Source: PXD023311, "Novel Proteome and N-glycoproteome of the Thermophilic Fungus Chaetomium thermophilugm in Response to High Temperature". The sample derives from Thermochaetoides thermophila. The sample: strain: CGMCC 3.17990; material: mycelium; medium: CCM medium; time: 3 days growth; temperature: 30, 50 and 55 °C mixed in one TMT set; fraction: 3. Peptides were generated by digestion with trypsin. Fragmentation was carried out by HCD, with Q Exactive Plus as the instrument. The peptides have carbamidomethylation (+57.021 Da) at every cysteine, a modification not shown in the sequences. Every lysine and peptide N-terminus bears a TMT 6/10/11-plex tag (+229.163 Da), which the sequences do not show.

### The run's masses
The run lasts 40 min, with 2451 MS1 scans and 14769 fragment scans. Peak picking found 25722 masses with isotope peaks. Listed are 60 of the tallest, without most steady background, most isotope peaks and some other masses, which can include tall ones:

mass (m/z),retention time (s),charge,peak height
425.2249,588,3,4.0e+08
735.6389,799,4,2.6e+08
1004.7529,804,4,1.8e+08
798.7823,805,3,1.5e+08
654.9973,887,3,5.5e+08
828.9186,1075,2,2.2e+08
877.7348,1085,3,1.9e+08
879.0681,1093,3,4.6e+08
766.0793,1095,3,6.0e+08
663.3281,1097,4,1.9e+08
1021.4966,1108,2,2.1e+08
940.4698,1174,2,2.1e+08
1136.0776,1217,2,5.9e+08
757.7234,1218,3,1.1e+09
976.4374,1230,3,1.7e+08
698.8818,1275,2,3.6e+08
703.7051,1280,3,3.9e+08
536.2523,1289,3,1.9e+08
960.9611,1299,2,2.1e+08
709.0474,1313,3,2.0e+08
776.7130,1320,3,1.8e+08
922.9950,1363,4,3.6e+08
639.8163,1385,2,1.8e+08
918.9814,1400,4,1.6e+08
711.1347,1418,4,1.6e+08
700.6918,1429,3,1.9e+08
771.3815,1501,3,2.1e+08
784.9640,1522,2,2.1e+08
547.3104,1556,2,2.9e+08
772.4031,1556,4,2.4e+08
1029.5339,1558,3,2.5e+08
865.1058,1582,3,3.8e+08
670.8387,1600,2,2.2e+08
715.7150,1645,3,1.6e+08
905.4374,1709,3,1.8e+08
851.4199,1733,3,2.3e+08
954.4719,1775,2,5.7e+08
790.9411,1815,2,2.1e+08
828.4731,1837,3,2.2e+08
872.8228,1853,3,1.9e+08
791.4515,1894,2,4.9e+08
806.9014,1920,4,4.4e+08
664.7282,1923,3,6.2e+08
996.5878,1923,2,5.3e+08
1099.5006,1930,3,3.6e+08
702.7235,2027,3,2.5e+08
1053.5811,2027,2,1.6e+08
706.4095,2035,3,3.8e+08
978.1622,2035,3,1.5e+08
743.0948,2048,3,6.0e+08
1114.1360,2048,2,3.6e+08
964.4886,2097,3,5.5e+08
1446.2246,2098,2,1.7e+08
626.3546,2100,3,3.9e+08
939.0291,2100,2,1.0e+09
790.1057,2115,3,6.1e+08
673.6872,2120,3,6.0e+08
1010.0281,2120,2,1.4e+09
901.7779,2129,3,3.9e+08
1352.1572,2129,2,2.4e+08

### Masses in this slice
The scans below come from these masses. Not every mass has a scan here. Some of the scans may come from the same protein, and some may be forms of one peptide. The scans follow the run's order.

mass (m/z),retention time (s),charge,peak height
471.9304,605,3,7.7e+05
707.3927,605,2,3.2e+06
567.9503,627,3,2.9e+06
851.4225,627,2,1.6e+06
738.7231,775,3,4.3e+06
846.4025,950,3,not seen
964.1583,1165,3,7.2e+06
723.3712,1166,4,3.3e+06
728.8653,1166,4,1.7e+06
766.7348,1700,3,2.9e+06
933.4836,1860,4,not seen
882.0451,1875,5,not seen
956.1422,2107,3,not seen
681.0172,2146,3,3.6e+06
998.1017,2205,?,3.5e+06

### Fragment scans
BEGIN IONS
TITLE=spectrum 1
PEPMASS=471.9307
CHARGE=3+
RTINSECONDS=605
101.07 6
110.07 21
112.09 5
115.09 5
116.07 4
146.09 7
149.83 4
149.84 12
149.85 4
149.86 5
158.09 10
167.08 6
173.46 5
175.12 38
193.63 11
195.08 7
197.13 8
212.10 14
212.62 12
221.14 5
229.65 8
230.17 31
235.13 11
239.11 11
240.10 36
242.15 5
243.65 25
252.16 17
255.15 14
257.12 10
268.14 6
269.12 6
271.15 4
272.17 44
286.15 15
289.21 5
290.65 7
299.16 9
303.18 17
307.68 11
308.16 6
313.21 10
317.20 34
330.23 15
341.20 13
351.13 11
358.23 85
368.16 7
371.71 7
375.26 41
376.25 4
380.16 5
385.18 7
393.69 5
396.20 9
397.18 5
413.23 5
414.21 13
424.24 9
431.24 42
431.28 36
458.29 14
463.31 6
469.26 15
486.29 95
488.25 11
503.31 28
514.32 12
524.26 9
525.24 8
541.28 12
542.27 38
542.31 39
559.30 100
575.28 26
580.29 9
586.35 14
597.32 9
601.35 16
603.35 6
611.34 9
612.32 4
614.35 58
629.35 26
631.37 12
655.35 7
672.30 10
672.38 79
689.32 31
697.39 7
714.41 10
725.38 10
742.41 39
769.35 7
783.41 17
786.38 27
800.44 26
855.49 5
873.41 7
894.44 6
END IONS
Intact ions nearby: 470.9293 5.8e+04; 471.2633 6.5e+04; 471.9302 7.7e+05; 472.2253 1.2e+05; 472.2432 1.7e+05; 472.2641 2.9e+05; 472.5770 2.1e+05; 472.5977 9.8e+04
Fragment matches: 175.12 [y(1)]; 303.18 [y(2)]; 431.24 [y(3)]; 559.30 [y(4)]; 672.38 [y(5)]; 800.44 [y(6)]; 358.23 [b(1)]; 486.29 [b(2)]; 614.35 [b(3)]; 742.41 [b(4)]; 855.49 [b(5)]; 158.09 [y(1)-NH3]; 286.15 [y(2)-NH3]; 413.23 [y(3)-H2O]; 414.21 [y(3)-NH3]; 541.28 [y(4)-H2O]; 542.27 [y(4)-NH3]; 655.35 [y(5)-NH3]; 783.41 [y(6)-NH3]; 469.26 [b(2)-NH3]; 597.32 [b(3)-NH3]; 725.38 [b(4)-NH3]; 330.23 [a(1)]; 458.29 [a(2)]; 586.35 [a(3)]; 714.41 [a(4)]; 242.15 [internal QL]; 257.12 [internal QQ]; 101.07 [Q immonium]; 112.09 [R-NH3 immonium]; 230.17 [tag ion]
Peptide: QQQQLQQQR
Estimated probability: 99%
Source protein: Transcription initiation factor TFIID subunit 12 domain-containing protein (CTHT_0016500, G0S2A1, Chaetomium thermophilum)

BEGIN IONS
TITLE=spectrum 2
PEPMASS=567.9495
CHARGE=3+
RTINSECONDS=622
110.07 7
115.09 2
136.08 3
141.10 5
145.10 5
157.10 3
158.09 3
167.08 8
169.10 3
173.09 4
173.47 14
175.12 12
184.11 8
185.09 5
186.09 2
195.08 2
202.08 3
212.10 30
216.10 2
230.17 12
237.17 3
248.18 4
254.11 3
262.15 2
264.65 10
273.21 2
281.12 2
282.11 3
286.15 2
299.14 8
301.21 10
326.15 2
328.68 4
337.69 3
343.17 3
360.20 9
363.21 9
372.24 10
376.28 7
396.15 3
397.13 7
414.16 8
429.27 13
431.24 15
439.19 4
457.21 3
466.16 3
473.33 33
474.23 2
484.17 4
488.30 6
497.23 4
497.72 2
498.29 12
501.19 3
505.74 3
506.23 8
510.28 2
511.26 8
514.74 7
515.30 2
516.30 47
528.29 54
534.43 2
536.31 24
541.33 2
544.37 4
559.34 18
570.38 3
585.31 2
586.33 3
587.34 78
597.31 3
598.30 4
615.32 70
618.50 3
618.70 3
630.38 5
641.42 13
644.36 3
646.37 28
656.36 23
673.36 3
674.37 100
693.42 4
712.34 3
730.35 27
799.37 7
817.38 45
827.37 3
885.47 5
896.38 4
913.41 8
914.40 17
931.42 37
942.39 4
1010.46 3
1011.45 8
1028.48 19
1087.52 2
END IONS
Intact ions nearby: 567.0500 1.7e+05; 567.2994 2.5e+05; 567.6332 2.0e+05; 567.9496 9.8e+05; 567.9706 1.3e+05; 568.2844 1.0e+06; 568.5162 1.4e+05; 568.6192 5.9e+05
Fragment matches: 175.12 [y(1)]; 360.20 [y(3)]; 431.24 [y(4)]; 528.29 [y(5)]; 264.65 [y(5)++]; 615.32 [y(6)]; 730.35 [y(7)]; 817.38 [y(8)]; 931.42 [y(9)]; 1028.48 [y(10)]; 514.74 [y(10)++]; 301.21 [b(1)]; 372.24 [b(2)]; 429.27 [b(3)]; 516.30 [b(4)]; 587.34 [b(5)]; 674.37 [b(6)]; 885.47 [b(8)]; 1087.52 [b(10)]; 158.09 [y(1)-NH3]; 286.15 [y(2)-NH3]; 343.17 [y(3)-NH3]; 511.26 [y(5)-NH3]; 597.31 [y(6)-H2O]; 598.30 [y(6)-NH3]; 712.34 [y(7)-H2O]; 799.37 [y(8)-H2O]; 913.41 [y(9)-H2O]; 914.40 [y(9)-NH3]; 457.21 [y(9)-H2O++]; 1010.46 [y(10)-H2O]; 1011.45 [y(10)-NH3]; 505.74 [y(10)-H2O++]; 506.23 [y(10)-NH3++]; 498.29 [b(4)-H2O]; 656.36 [b(6)-H2O]; 273.21 [a(1)]; 488.30 [a(4)]; 559.34 [a(5)]; 646.37 [a(6)]; 141.10 [internal PA-CO]; 157.10 [internal SP-CO]; 167.08 [internal SP-H2O]; 169.10 [internal PA]; 184.11 [internal PN-CO]; 185.09 [internal SP]; 186.09 [internal GQ]; 202.08 [internal NS]; 212.10 [internal PN]; 216.10 [internal AGS]; 281.12 [internal SPN-H2O]; 299.14 [internal SPN]; 414.16 [internal PNSD]; 501.19 [internal PNSDS]; 230.17 [tag ion]
Peptide: AAGSASPNSDSPAGQR
Estimated probability: 99%
Source protein: Glutamyl-tRNA(Gln) amidotransferase subunit B, mitochondrial (CTHT_0000490, G0RXV1, Chaetomium thermophilum)

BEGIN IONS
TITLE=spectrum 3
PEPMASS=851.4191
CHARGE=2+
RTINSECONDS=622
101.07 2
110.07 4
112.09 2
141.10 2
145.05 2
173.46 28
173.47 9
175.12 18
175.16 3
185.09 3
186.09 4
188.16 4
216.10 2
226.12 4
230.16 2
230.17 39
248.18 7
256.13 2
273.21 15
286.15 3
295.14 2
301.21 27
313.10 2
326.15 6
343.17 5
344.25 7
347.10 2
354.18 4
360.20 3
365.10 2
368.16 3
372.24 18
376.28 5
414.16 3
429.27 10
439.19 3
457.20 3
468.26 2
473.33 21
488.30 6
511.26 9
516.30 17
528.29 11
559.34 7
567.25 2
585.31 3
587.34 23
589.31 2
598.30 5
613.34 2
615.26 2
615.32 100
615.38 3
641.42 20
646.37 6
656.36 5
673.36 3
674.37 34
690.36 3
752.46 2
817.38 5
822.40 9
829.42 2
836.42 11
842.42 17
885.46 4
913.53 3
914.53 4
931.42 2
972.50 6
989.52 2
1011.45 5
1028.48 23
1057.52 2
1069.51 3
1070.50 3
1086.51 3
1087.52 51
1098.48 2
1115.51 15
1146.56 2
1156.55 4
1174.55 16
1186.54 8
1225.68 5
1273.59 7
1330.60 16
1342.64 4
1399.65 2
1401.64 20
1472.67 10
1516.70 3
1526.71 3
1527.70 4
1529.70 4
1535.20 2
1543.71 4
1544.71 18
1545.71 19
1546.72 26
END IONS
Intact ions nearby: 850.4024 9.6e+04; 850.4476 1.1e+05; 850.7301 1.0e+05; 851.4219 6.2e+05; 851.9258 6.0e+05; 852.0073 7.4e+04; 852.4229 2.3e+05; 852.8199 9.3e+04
Same neutral mass as scan 2, at another charge and at about the same time. The peaks in common include scan 2's b(10), y(1), y(3), y(5), y(6), y(8), y(9) and y(10).
Fragment matches: 175.12 [y(1)]; 360.20 [y(3)]; 528.29 [y(5)]; 615.32 [y(6)]; 817.38 [y(8)]; 931.42 [y(9)]; 1028.48 [y(10)]; 1115.51 [y(11)]; 1186.54 [y(12)]; 1330.60 [y(14)]; 1401.64 [y(15)]; 301.21 [b(1)]; 372.24 [b(2)]; 429.27 [b(3)]; 516.30 [b(4)]; 587.34 [b(5)]; 674.37 [b(6)]; 885.46 [b(8)]; 972.50 [b(9)]; 1087.52 [b(10)]; 1174.55 [b(11)]; 1342.64 [b(13)]; 1399.65 [b(14)]; 286.15 [y(2)-NH3]; 343.17 [y(3)-NH3]; 511.26 [y(5)-NH3]; 598.30 [y(6)-NH3]; 1011.45 [y(10)-NH3]; 1098.48 [y(11)-NH3]; 656.36 [b(6)-H2O]; 1069.51 [b(10)-H2O]; 1070.50 [b(10)-NH3]; 1156.55 [b(11)-H2O]; 273.21 [a(1)]; 344.25 [a(2)]; 488.30 [a(4)]; 559.34 [a(5)]; 646.37 [a(6)]; 1146.56 [a(11)]; 842.42 [precursor-H2O++]; 185.09 [internal SP]; 186.09 [internal GQ]; 216.10 [internal AGS]; 226.12 [internal PAG]; 256.13 [internal ASP]; 354.18 [internal PAGQ]; 414.16 [internal PNSD]; 101.07 [Q immonium]; 112.09 [R-NH3 immonium]; 230.17 [tag ion]
Peptide: AAGSASPNSDSPAGQR
Estimated probability: 99%
Source protein: Glutamyl-tRNA(Gln) amidotransferase subunit B, mitochondrial (CTHT_0000490, G0RXV1, Chaetomium thermophilum)

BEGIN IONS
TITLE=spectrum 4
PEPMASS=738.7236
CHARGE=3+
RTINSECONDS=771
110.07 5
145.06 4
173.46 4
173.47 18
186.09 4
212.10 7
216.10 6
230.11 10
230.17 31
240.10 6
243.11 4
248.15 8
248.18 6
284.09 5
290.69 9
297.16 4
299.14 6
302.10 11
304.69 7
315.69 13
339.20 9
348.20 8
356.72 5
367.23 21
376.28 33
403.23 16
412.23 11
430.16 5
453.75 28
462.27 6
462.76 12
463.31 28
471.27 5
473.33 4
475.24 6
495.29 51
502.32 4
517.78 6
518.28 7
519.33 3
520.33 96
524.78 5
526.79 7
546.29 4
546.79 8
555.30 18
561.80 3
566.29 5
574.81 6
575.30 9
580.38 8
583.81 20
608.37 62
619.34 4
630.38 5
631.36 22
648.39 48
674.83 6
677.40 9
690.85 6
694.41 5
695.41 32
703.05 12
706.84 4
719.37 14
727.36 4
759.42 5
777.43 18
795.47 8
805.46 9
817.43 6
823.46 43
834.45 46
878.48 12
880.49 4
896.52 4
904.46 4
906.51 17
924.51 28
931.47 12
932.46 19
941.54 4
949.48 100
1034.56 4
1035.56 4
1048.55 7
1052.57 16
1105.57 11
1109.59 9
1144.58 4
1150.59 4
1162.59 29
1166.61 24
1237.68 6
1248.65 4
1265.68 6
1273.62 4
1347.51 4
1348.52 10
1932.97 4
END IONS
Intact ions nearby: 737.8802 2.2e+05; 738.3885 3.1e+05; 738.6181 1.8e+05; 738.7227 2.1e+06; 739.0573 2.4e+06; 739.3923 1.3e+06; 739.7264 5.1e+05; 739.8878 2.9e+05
Fragment matches: 376.28 [y(1)]; 463.31 [y(2)]; 520.33 [y(3)]; 648.39 [y(4)]; 777.43 [y(5)]; 834.45 [y(6)]; 949.48 [y(7)]; 475.24 [y(7)++]; 1048.55 [y(8)]; 524.78 [y(8)++]; 1105.57 [y(9)]; 1162.59 [y(10)]; 367.23 [b(1)]; 495.29 [b(2)]; 248.15 [b(2)++]; 608.37 [b(3)]; 304.69 [b(3)++]; 695.41 [b(4)]; 348.20 [b(4)++]; 823.46 [b(5)]; 412.23 [b(5)++]; 924.51 [b(6)]; 462.76 [b(6)++]; 1052.57 [b(7)]; 526.79 [b(7)++]; 1109.59 [b(8)]; 555.30 [b(8)++]; 1166.61 [b(9)]; 583.81 [b(9)++]; 1265.68 [b(10)]; 690.85 [b(11)++]; 719.37 [b(12)++]; 502.32 [y(3)-H2O]; 630.38 [y(4)-H2O]; 631.36 [y(4)-NH3]; 315.69 [y(4)-H2O++]; 759.42 [y(5)-H2O]; 817.43 [y(6)-NH3]; 931.47 [y(7)-H2O]; 932.46 [y(7)-NH3]; 1144.58 [y(10)-H2O]; 1273.62 [y(11)-NH3]; 677.40 [b(4)-H2O]; 339.20 [b(4)-H2O++]; 805.46 [b(5)-H2O]; 403.23 [b(5)-H2O++]; 906.51 [b(6)-H2O]; 453.75 [b(6)-H2O++]; 1034.56 [b(7)-H2O]; 517.78 [b(7)-H2O++]; 518.28 [b(7)-NH3++]; 546.29 [b(8)-H2O++]; 546.79 [b(8)-NH3++]; 574.81 [b(9)-H2O++]; 575.30 [b(9)-NH3++]; 1248.65 [b(10)-NH3]; 580.38 [a(3)]; 795.47 [a(5)]; 896.52 [a(6)]; 1237.68 [a(10)]; 145.06 [internal GS]; 186.09 [internal QG]; 212.10 [internal QT-H2O]; 216.10 [internal SQ]; 230.11 [internal QT]; 243.11 [internal QGG]; 284.09 [internal N[Deamidated]GE-H2O]; 302.10 [internal N[Deamidated]GE]; 430.16 [internal N[Deamidated]GEQ]; 110.07 [H immonium]; 230.17 [tag ion]; 1035.56 [b(7)-H2O M+1]
Peptide: HQISQTQGGVN[Deamidated]GEQGSK
Estimated probability: 99%
Source protein: Uncharacterized protein (CTHT_0046680, G0S9Q0, Chaetomium thermophilum)

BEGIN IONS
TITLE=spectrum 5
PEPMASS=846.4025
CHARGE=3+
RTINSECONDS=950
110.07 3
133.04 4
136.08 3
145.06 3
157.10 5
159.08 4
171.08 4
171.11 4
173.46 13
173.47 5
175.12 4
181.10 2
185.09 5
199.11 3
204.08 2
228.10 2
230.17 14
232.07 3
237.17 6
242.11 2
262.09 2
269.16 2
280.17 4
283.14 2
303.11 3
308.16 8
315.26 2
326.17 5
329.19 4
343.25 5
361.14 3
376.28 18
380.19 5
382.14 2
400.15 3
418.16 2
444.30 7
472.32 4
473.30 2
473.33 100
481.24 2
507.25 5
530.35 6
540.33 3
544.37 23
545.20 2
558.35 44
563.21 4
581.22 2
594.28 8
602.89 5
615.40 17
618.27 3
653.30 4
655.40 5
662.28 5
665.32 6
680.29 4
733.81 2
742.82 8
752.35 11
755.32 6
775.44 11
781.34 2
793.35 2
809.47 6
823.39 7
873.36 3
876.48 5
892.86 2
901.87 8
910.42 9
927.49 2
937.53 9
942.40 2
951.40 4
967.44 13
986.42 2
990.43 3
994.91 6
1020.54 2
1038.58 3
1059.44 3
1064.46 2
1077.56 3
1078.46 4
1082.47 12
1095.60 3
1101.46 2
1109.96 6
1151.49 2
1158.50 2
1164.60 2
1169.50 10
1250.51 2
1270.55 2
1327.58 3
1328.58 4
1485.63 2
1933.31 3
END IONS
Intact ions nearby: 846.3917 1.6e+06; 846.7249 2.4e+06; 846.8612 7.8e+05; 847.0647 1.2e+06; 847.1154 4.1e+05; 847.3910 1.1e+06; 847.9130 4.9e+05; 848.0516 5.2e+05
Fragment matches: 175.12 [y(1)]; 507.25 [y(5)]; 594.28 [y(6)]; 665.32 [y(7)]; 752.35 [y(8)]; 823.39 [y(9)]; 910.42 [y(10)]; 967.44 [y(11)]; 1082.47 [y(12)]; 1169.50 [y(13)]; 1270.55 [y(14)]; 1327.58 [y(15)]; 990.43 [y(22)++]; 343.25 [b(1)]; 444.30 [b(2)]; 558.35 [b(3)]; 655.40 [b(4)]; 809.47 [b(6)]; 937.53 [b(7)]; 1038.58 [b(8)]; 1095.60 [b(9)]; 1064.46 [y(12)-H2O]; 1151.49 [y(13)-H2O]; 540.33 [b(3)-H2O]; 315.26 [a(1)]; 530.35 [a(3)]; 283.14 [internal PGQ]; 361.14 [internal N[Deamidated]GTS]; 380.19 [internal PPGQ]; 481.24 [internal PPGQT]; 230.17 [tag ion]; 1328.58 [y(15) M+1]
Peptide: ITNPPGQTGN[Deamidated]GTSN[Deamidated]GSASASGSTSR
Estimated probability: 95%
Source protein: Uncharacterized protein (CTHT_0074460, G0SI46, Chaetomium thermophilum)

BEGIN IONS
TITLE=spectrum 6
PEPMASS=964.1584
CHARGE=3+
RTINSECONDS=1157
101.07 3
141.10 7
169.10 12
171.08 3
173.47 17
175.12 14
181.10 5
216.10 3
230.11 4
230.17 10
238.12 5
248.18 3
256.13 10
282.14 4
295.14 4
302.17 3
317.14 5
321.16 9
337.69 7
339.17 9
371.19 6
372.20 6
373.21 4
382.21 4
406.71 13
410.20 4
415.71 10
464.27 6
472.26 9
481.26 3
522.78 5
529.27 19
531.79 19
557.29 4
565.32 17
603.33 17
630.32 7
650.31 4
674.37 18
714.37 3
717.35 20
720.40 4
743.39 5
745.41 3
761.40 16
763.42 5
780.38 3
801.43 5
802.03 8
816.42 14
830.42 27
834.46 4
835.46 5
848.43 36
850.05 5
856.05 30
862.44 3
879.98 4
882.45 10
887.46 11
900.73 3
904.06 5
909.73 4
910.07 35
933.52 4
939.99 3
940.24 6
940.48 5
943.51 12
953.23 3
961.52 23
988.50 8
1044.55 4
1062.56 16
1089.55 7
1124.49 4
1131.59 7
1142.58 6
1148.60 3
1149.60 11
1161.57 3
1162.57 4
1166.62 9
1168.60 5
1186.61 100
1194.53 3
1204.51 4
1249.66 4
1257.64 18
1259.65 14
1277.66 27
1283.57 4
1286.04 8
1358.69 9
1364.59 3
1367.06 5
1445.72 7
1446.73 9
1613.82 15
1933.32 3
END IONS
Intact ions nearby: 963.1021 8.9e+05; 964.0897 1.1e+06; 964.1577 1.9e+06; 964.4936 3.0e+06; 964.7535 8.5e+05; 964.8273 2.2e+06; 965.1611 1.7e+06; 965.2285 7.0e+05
Fragment matches: 175.12 [y(1)]; 181.10 [y(3)++]; 529.27 [y(5)]; 630.32 [y(6)]; 717.35 [y(7)]; 816.42 [y(8)]; 887.46 [y(9)]; 988.50 [y(10)]; 1089.55 [y(11)]; 1186.61 [y(12)]; 1257.64 [y(13)]; 1358.69 [y(14)]; 1613.82 [y(17)]; 603.33 [b(4)]; 674.37 [b(5)]; 761.40 [b(6)]; 848.43 [b(7)]; 961.52 [b(8)]; 1062.56 [b(9)]; 1149.60 [b(10)]; 1277.66 [b(11)]; 1168.60 [y(12)-H2O]; 862.44 [y(18)-H2O++]; 743.39 [b(6)-H2O]; 830.42 [b(7)-H2O]; 943.51 [b(8)-H2O]; 1044.55 [b(9)-H2O]; 1131.59 [b(10)-H2O]; 1259.65 [b(11)-H2O]; 933.52 [a(8)]; 1249.66 [a(11)]; 141.10 [internal PA-CO]; 169.10 [internal PA]; 216.10 [internal SQ]; 230.11 [internal AAS]; 238.12 [internal PAS-H2O]; 256.13 [internal PAS]; 302.17 [internal SIT]; 317.14 [internal TSQ]; 371.19 [internal TAPT]; 373.21 [internal TTAV]; 557.29 [internal PTTAVS]; 101.07 [Q immonium]; 230.17 [tag ion]
Peptide: NSTAASSITSQPASTAPTTAVSTPAGER
Estimated probability: 99%
Source protein: Uncharacterized protein (CTHT_0046680, G0S9Q0, Chaetomium thermophilum)

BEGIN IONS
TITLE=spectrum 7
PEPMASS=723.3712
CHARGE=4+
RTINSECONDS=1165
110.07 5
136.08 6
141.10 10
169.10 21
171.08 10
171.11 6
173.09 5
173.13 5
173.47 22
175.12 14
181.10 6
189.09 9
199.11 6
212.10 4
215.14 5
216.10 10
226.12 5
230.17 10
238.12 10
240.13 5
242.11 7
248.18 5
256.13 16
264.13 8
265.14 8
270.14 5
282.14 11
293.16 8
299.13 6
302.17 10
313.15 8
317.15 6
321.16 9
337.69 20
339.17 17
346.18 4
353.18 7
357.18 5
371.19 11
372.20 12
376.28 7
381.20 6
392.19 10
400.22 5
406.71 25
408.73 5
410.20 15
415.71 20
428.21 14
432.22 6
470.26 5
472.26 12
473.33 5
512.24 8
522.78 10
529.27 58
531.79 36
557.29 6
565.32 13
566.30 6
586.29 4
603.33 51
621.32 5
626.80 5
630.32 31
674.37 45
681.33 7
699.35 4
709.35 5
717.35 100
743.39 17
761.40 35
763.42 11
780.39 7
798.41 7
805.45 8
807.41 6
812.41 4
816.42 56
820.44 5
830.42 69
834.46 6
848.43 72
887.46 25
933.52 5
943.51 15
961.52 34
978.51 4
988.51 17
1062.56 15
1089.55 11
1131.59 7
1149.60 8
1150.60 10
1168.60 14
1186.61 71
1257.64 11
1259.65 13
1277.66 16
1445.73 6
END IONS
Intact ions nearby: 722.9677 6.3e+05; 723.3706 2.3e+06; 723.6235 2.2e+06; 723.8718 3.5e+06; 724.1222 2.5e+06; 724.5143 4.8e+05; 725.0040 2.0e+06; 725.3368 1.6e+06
The same neutral mass as scan 6, in a different charge state and at about the same time. The peaks in common include that scan's y(6), y(7), y(8), y(9), y(10), y(11), y(12) and y(13).
Fragment matches: 175.12 [y(1)]; 181.10 [y(3)++]; 432.22 [y(4)]; 529.27 [y(5)]; 265.14 [y(5)++]; 630.32 [y(6)]; 717.35 [y(7)]; 816.42 [y(8)]; 887.46 [y(9)]; 988.51 [y(10)]; 1089.55 [y(11)]; 1186.61 [y(12)]; 1257.64 [y(13)]; 807.41 [y(17)++]; 603.33 [b(4)]; 674.37 [b(5)]; 761.40 [b(6)]; 848.43 [b(7)]; 961.52 [b(8)]; 1062.56 [b(9)]; 1149.60 [b(10)]; 1277.66 [b(11)]; 512.24 [y(5)-NH3]; 699.35 [y(7)-H2O]; 798.41 [y(8)-H2O]; 1168.60 [y(12)-H2O]; 743.39 [b(6)-H2O]; 830.42 [b(7)-H2O]; 943.51 [b(8)-H2O]; 1131.59 [b(10)-H2O]; 1259.65 [b(11)-H2O]; 820.44 [a(7)]; 933.52 [a(8)]; 1445.73 [precursor++]; 141.10 [internal PA-CO]; 169.10 [internal PA]; 171.08 [internal ST-H2O]; 171.11 [internal AV]; 173.09 [internal TA]; 189.09 [internal ST]; 199.11 [internal PT]; 215.14 [internal IT]; 216.10 [internal SQ]; 226.12 [internal QP]; 238.12 [internal PAS-H2O]; 256.13 [internal PAS]; 270.14 [internal TAP]; 299.13 [internal TSQ-H2O]; 302.17 [internal SIT]; 313.15 [internal SQP]; 317.15 [internal TSQ]; 357.18 [internal PAST]; 371.19 [internal TAPT]; 428.21 [internal PASTA]; 470.26 [internal PTTAV]; 557.29 [internal PTTAVS]; 230.17 [tag ion]; 1150.60 [b(10) M+1]
Peptide: NSTAASSITSQPASTAPTTAVSTPAGER
Estimated probability: 99%
Source protein: Uncharacterized protein (CTHT_0046680, G0S9Q0, Chaetomium thermophilum)

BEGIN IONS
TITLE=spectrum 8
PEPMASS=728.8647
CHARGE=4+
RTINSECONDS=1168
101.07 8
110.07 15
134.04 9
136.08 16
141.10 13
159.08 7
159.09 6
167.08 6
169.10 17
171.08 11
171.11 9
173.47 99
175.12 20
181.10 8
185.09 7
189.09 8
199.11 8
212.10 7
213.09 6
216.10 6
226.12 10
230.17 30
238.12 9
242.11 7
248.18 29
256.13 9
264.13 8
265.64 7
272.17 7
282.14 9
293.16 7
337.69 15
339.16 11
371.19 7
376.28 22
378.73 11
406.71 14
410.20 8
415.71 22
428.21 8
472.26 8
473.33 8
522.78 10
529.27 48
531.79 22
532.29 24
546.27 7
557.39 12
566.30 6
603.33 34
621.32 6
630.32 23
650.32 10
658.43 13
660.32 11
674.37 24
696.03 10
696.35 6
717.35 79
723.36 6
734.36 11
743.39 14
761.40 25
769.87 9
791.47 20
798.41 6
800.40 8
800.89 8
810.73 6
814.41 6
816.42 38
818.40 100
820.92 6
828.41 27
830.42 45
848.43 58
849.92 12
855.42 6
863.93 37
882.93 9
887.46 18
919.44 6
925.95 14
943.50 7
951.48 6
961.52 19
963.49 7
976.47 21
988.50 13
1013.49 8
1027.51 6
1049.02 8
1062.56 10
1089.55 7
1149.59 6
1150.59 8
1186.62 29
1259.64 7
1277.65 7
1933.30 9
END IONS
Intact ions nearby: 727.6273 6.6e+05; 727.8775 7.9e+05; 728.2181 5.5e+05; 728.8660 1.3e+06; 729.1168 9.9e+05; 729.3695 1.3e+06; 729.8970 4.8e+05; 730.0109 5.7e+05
Fragment matches: none made
Peptide: not identified

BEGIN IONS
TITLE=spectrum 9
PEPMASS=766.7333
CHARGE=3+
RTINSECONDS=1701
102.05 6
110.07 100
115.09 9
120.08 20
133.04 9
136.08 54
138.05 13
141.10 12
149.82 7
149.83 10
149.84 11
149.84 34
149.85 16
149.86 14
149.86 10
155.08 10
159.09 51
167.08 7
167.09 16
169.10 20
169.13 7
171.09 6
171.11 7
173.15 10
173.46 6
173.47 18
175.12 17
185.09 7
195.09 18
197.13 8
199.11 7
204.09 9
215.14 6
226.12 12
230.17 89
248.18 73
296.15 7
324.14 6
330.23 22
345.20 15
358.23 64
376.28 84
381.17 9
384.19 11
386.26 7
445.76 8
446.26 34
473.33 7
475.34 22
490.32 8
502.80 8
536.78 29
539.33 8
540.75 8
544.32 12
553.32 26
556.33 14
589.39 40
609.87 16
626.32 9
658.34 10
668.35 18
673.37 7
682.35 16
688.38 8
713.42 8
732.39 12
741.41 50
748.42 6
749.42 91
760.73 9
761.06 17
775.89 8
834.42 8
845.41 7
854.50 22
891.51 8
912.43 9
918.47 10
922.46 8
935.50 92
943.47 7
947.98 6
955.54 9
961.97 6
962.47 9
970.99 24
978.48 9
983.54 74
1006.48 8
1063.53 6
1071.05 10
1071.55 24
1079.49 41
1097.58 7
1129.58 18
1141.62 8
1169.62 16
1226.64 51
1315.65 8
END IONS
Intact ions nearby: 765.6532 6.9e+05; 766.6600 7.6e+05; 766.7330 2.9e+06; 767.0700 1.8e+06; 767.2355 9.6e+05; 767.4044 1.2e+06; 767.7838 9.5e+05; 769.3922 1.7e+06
Fragment matches: 376.28 [y(1)]; 475.34 [y(2)]; 589.39 [y(3)]; 749.42 [y(4)]; 935.50 [y(5)]; 536.78 [y(6)++]; 1129.58 [y(7)]; 1315.65 [y(8)]; 658.34 [y(8)++]; 922.46 [y(13)++]; 970.99 [y(14)++]; 358.23 [b(1)]; 556.33 [b(3)]; 741.41 [b(5)]; 854.50 [b(6)]; 983.54 [b(7)]; 1169.62 [b(8)]; 1226.64 [b(9)]; 682.35 [b(10)++]; 912.43 [b(13)++]; 961.97 [b(14)++]; 732.39 [y(4)-NH3]; 918.47 [y(5)-NH3]; 834.42 [y(11)-H2O++]; 962.47 [y(14)-NH3++]; 330.23 [a(1)]; 713.42 [a(5)]; 955.54 [a(7)]; 1141.62 [a(8)]; 760.73 [precursor-H2O+++]; 761.06 [precursor-NH3+++]; 167.09 [internal GH-CO]; 171.11 [internal PT-CO]; 195.09 [internal GH]; 199.11 [internal PT]; 296.15 [internal HW-CO]; 324.14 [internal HW]; 381.17 [internal WGH]; 384.19 [internal PTGQ]; 626.32 [internal PTGQLE]; 102.05 [E immonium]; 110.07 [H immonium]; 133.04 [C(cam) immonium]; 159.09 [W immonium]; 230.17 [tag ion]
Peptide: QPTGQLEWGHWCNVK
Estimated probability: 99%
Source protein: Glucanase (CTHT_0050750, G0SD43, Chaetomium thermophilum)

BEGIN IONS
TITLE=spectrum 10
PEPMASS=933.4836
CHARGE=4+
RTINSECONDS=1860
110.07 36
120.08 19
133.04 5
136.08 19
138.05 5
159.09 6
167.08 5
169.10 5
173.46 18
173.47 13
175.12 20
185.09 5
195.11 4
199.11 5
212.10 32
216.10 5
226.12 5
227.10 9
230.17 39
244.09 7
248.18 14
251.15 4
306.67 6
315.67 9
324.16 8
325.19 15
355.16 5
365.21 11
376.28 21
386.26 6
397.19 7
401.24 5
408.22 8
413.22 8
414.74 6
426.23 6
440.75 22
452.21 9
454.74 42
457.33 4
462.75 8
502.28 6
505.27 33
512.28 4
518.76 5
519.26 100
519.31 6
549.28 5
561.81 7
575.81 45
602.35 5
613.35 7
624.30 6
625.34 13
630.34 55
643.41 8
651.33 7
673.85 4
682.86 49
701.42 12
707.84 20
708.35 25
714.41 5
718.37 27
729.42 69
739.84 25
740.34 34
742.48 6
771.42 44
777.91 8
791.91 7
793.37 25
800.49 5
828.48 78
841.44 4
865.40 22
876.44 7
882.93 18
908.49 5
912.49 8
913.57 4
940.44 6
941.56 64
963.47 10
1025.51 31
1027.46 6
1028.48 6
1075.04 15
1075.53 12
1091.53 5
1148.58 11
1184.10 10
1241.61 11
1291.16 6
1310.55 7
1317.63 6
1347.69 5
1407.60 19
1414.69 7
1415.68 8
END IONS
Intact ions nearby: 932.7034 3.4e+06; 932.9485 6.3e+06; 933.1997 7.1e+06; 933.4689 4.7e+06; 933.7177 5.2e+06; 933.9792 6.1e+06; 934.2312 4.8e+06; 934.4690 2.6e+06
Fragment matches: 175.12 [y(1)]; 505.27 [y(5)]; 865.40 [y(9)]; 1310.55 [y(14)]; 1407.60 [y(15)]; 882.93 [y(16)++]; 1025.51 [y(18)++]; 1075.04 [y(19)++]; 1148.58 [y(20)++]; 1184.10 [y(21)++]; 1241.61 [y(22)++]; 1291.16 [y(23)++]; 1347.69 [y(24)++]; 613.35 [b(4)]; 714.41 [b(5)]; 771.42 [b(6)]; 908.49 [b(7)]; 454.74 [b(7)++]; 519.26 [b(8)++]; 575.81 [b(9)++]; 625.34 [b(10)++]; 682.86 [b(11)++]; 718.37 [b(12)++]; 791.91 [b(13)++]; 841.44 [b(14)++]; 673.85 [b(11)-H2O++]; 212.10 [internal PGG]; 244.09 [internal GGE]; 643.41 [internal WVK]; 742.48 [internal VWVK]; 110.07 [H immonium]; 120.08 [F immonium]; 159.09 [W immonium]; 230.17 [tag ion]
Peptide: PTANTGHELVDAFVWVKPGGESDGTSDTSAAR
Estimated probability: 90%
Source protein: Glucanase (CTHT_0050750, G0SD43, Chaetomium thermophilum)

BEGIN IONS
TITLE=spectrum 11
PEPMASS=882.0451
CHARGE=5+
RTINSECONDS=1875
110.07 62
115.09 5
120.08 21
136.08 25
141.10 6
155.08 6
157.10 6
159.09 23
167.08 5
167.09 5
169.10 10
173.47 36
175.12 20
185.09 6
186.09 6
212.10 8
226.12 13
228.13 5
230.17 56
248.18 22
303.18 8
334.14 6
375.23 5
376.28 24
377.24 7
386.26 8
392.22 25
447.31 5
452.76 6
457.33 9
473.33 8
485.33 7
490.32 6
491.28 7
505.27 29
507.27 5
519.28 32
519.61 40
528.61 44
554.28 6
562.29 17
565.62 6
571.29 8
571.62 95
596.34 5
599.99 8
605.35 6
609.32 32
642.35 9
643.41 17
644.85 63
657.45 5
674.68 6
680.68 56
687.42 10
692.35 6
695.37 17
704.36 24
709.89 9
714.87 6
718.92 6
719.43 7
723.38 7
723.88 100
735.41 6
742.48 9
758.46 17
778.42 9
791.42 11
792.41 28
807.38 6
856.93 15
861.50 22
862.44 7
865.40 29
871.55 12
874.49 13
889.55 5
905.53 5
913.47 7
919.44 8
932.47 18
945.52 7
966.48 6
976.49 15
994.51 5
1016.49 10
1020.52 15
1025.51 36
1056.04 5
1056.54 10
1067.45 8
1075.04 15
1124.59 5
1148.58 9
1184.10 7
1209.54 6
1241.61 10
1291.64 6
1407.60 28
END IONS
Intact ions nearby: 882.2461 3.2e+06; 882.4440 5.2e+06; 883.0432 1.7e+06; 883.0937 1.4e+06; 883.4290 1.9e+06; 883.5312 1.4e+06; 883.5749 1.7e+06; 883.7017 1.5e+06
Relative to scan 10, the neutral mass is about 675.28 Da heavier. Shared peaks include that scan's y(5), y(9), y(15), y(18)++, y(19)++, y(20)++, y(21)++ and y(22)++.
Fragment matches: 175.12 [y(1)]; 505.27 [y(5)]; 865.40 [y(9)]; 1407.60 [y(15)]; 932.47 [y(17)++]; 1025.51 [y(18)++]; 1075.04 [y(19)++]; 1148.58 [y(20)++]; 1184.10 [y(21)++]; 1241.61 [y(22)++]; 452.76 [b(7)++]; 644.85 [b(11)++]; 695.37 [b(12)++]; 723.88 [b(13)++]; 792.41 [b(14)++]; 528.61 [b(14)+++]; 856.93 [b(15)++]; 571.62 [b(15)+++]; 913.47 [b(16)++]; 609.32 [b(16)+++]; 642.35 [b(17)+++]; 1020.52 [b(18)++]; 680.68 [b(18)+++]; 1056.04 [b(19)++]; 704.36 [b(19)+++]; 714.87 [b(13)-H2O++]; 155.08 [internal PG]; 157.10 [internal GV]; 212.10 [internal PGG]; 334.14 [internal DAF]; 457.33 [internal VK]; 643.41 [internal WVK]; 742.48 [internal VWVK]; 110.07 [H immonium]; 120.08 [F immonium]; 159.09 [W immonium]; 230.17 [tag ion]; 1056.54 [b(19)++ M+1]
Peptide: GTGFGVRPTAN[Deamidated]TGHELVDAFVWVKPGGESDGTSDTSAAR
Estimated probability: 85%
Competing matches: something unlisted [15%]
Source protein: Glucanase (CTHT_0050750, G0SD43, Chaetomium thermophilum)

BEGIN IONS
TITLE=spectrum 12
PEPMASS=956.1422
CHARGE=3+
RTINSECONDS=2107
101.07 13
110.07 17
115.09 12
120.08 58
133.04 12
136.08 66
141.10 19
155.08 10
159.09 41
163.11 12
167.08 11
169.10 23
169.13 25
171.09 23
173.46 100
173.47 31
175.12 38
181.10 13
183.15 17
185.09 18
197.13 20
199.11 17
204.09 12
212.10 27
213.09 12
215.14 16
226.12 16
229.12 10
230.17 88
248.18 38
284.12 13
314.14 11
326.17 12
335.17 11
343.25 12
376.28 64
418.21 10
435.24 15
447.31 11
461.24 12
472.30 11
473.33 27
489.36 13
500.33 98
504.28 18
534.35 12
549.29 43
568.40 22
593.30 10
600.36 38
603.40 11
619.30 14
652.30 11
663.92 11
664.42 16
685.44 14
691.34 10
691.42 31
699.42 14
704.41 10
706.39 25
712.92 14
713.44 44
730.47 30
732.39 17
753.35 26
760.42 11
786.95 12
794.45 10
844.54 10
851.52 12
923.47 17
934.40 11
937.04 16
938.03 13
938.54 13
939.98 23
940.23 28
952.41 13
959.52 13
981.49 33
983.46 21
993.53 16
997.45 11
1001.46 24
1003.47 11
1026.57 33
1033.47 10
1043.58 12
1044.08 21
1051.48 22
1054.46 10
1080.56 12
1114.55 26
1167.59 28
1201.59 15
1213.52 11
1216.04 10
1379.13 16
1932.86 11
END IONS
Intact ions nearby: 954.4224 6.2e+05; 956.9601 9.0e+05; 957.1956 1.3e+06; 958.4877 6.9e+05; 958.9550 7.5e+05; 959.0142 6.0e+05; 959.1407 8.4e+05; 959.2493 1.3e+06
Fragment matches: none made
Peptide: unidentified

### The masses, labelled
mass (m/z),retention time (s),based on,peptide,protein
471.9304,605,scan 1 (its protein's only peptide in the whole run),QQQQLQQQR,Transcription initiation factor TFIID subunit 12 domain-containing protein (G0S2A1) (rests on one peptide)
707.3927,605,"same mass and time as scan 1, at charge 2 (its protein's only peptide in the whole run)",QQQQLQQQR,Transcription initiation factor TFIID subunit 12 domain-containing protein (G0S2A1) (rests on one peptide)
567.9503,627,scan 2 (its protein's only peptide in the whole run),AAGSASPNSDSPAGQR,"Glutamyl-tRNA(Gln) amidotransferase subunit B, mitochondrial (G0RXV1) (rests on one peptide)"
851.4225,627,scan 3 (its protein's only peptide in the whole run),AAGSASPNSDSPAGQR,"Glutamyl-tRNA(Gln) amidotransferase subunit B, mitochondrial (G0RXV1) (rests on one peptide)"
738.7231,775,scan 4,HQISQTQGGVN[Deamidated]GEQGSK,Uncharacterized protein (G0S9Q0)
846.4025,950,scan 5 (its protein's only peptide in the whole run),ITNPPGQTGN[Deamidated]GTSN[Deamidated]GSASASGSTSR,Uncharacterized protein (G0SI46) (rests on one peptide)
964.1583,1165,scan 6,NSTAASSITSQPASTAPTTAVSTPAGER,Uncharacterized protein (G0S9Q0)
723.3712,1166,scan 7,NSTAASSITSQPASTAPTTAVSTPAGER,Uncharacterized protein (G0S9Q0)
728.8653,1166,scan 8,unknown,-
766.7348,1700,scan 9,QPTGQLEWGHWCNVK,Glucanase (G0SD43)
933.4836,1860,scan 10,PTANTGHELVDAFVWVKPGGESDGTSDTSAAR,Glucanase (G0SD43)
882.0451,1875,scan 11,GTGFGVRPTAN[Deamidated]TGHELVDAFVWVKPGGESDGTSDTSAAR,Glucanase (G0SD43)
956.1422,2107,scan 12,unknown,-
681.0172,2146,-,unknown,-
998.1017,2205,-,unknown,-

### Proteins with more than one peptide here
- Scans 4, 6 and 7: 2 peptides of Uncharacterized protein (CTHT_0046680, G0S9Q0, Chaetomium thermophilum). These scans cover residues 251-278 and 790-806 of its 1008 residues.
- Scans 9, 10 and 11: 3 peptides of Glucanase (CTHT_0050750, G0SD43, Chaetomium thermophilum). These scans cover residues 387-440 of its 476 residues.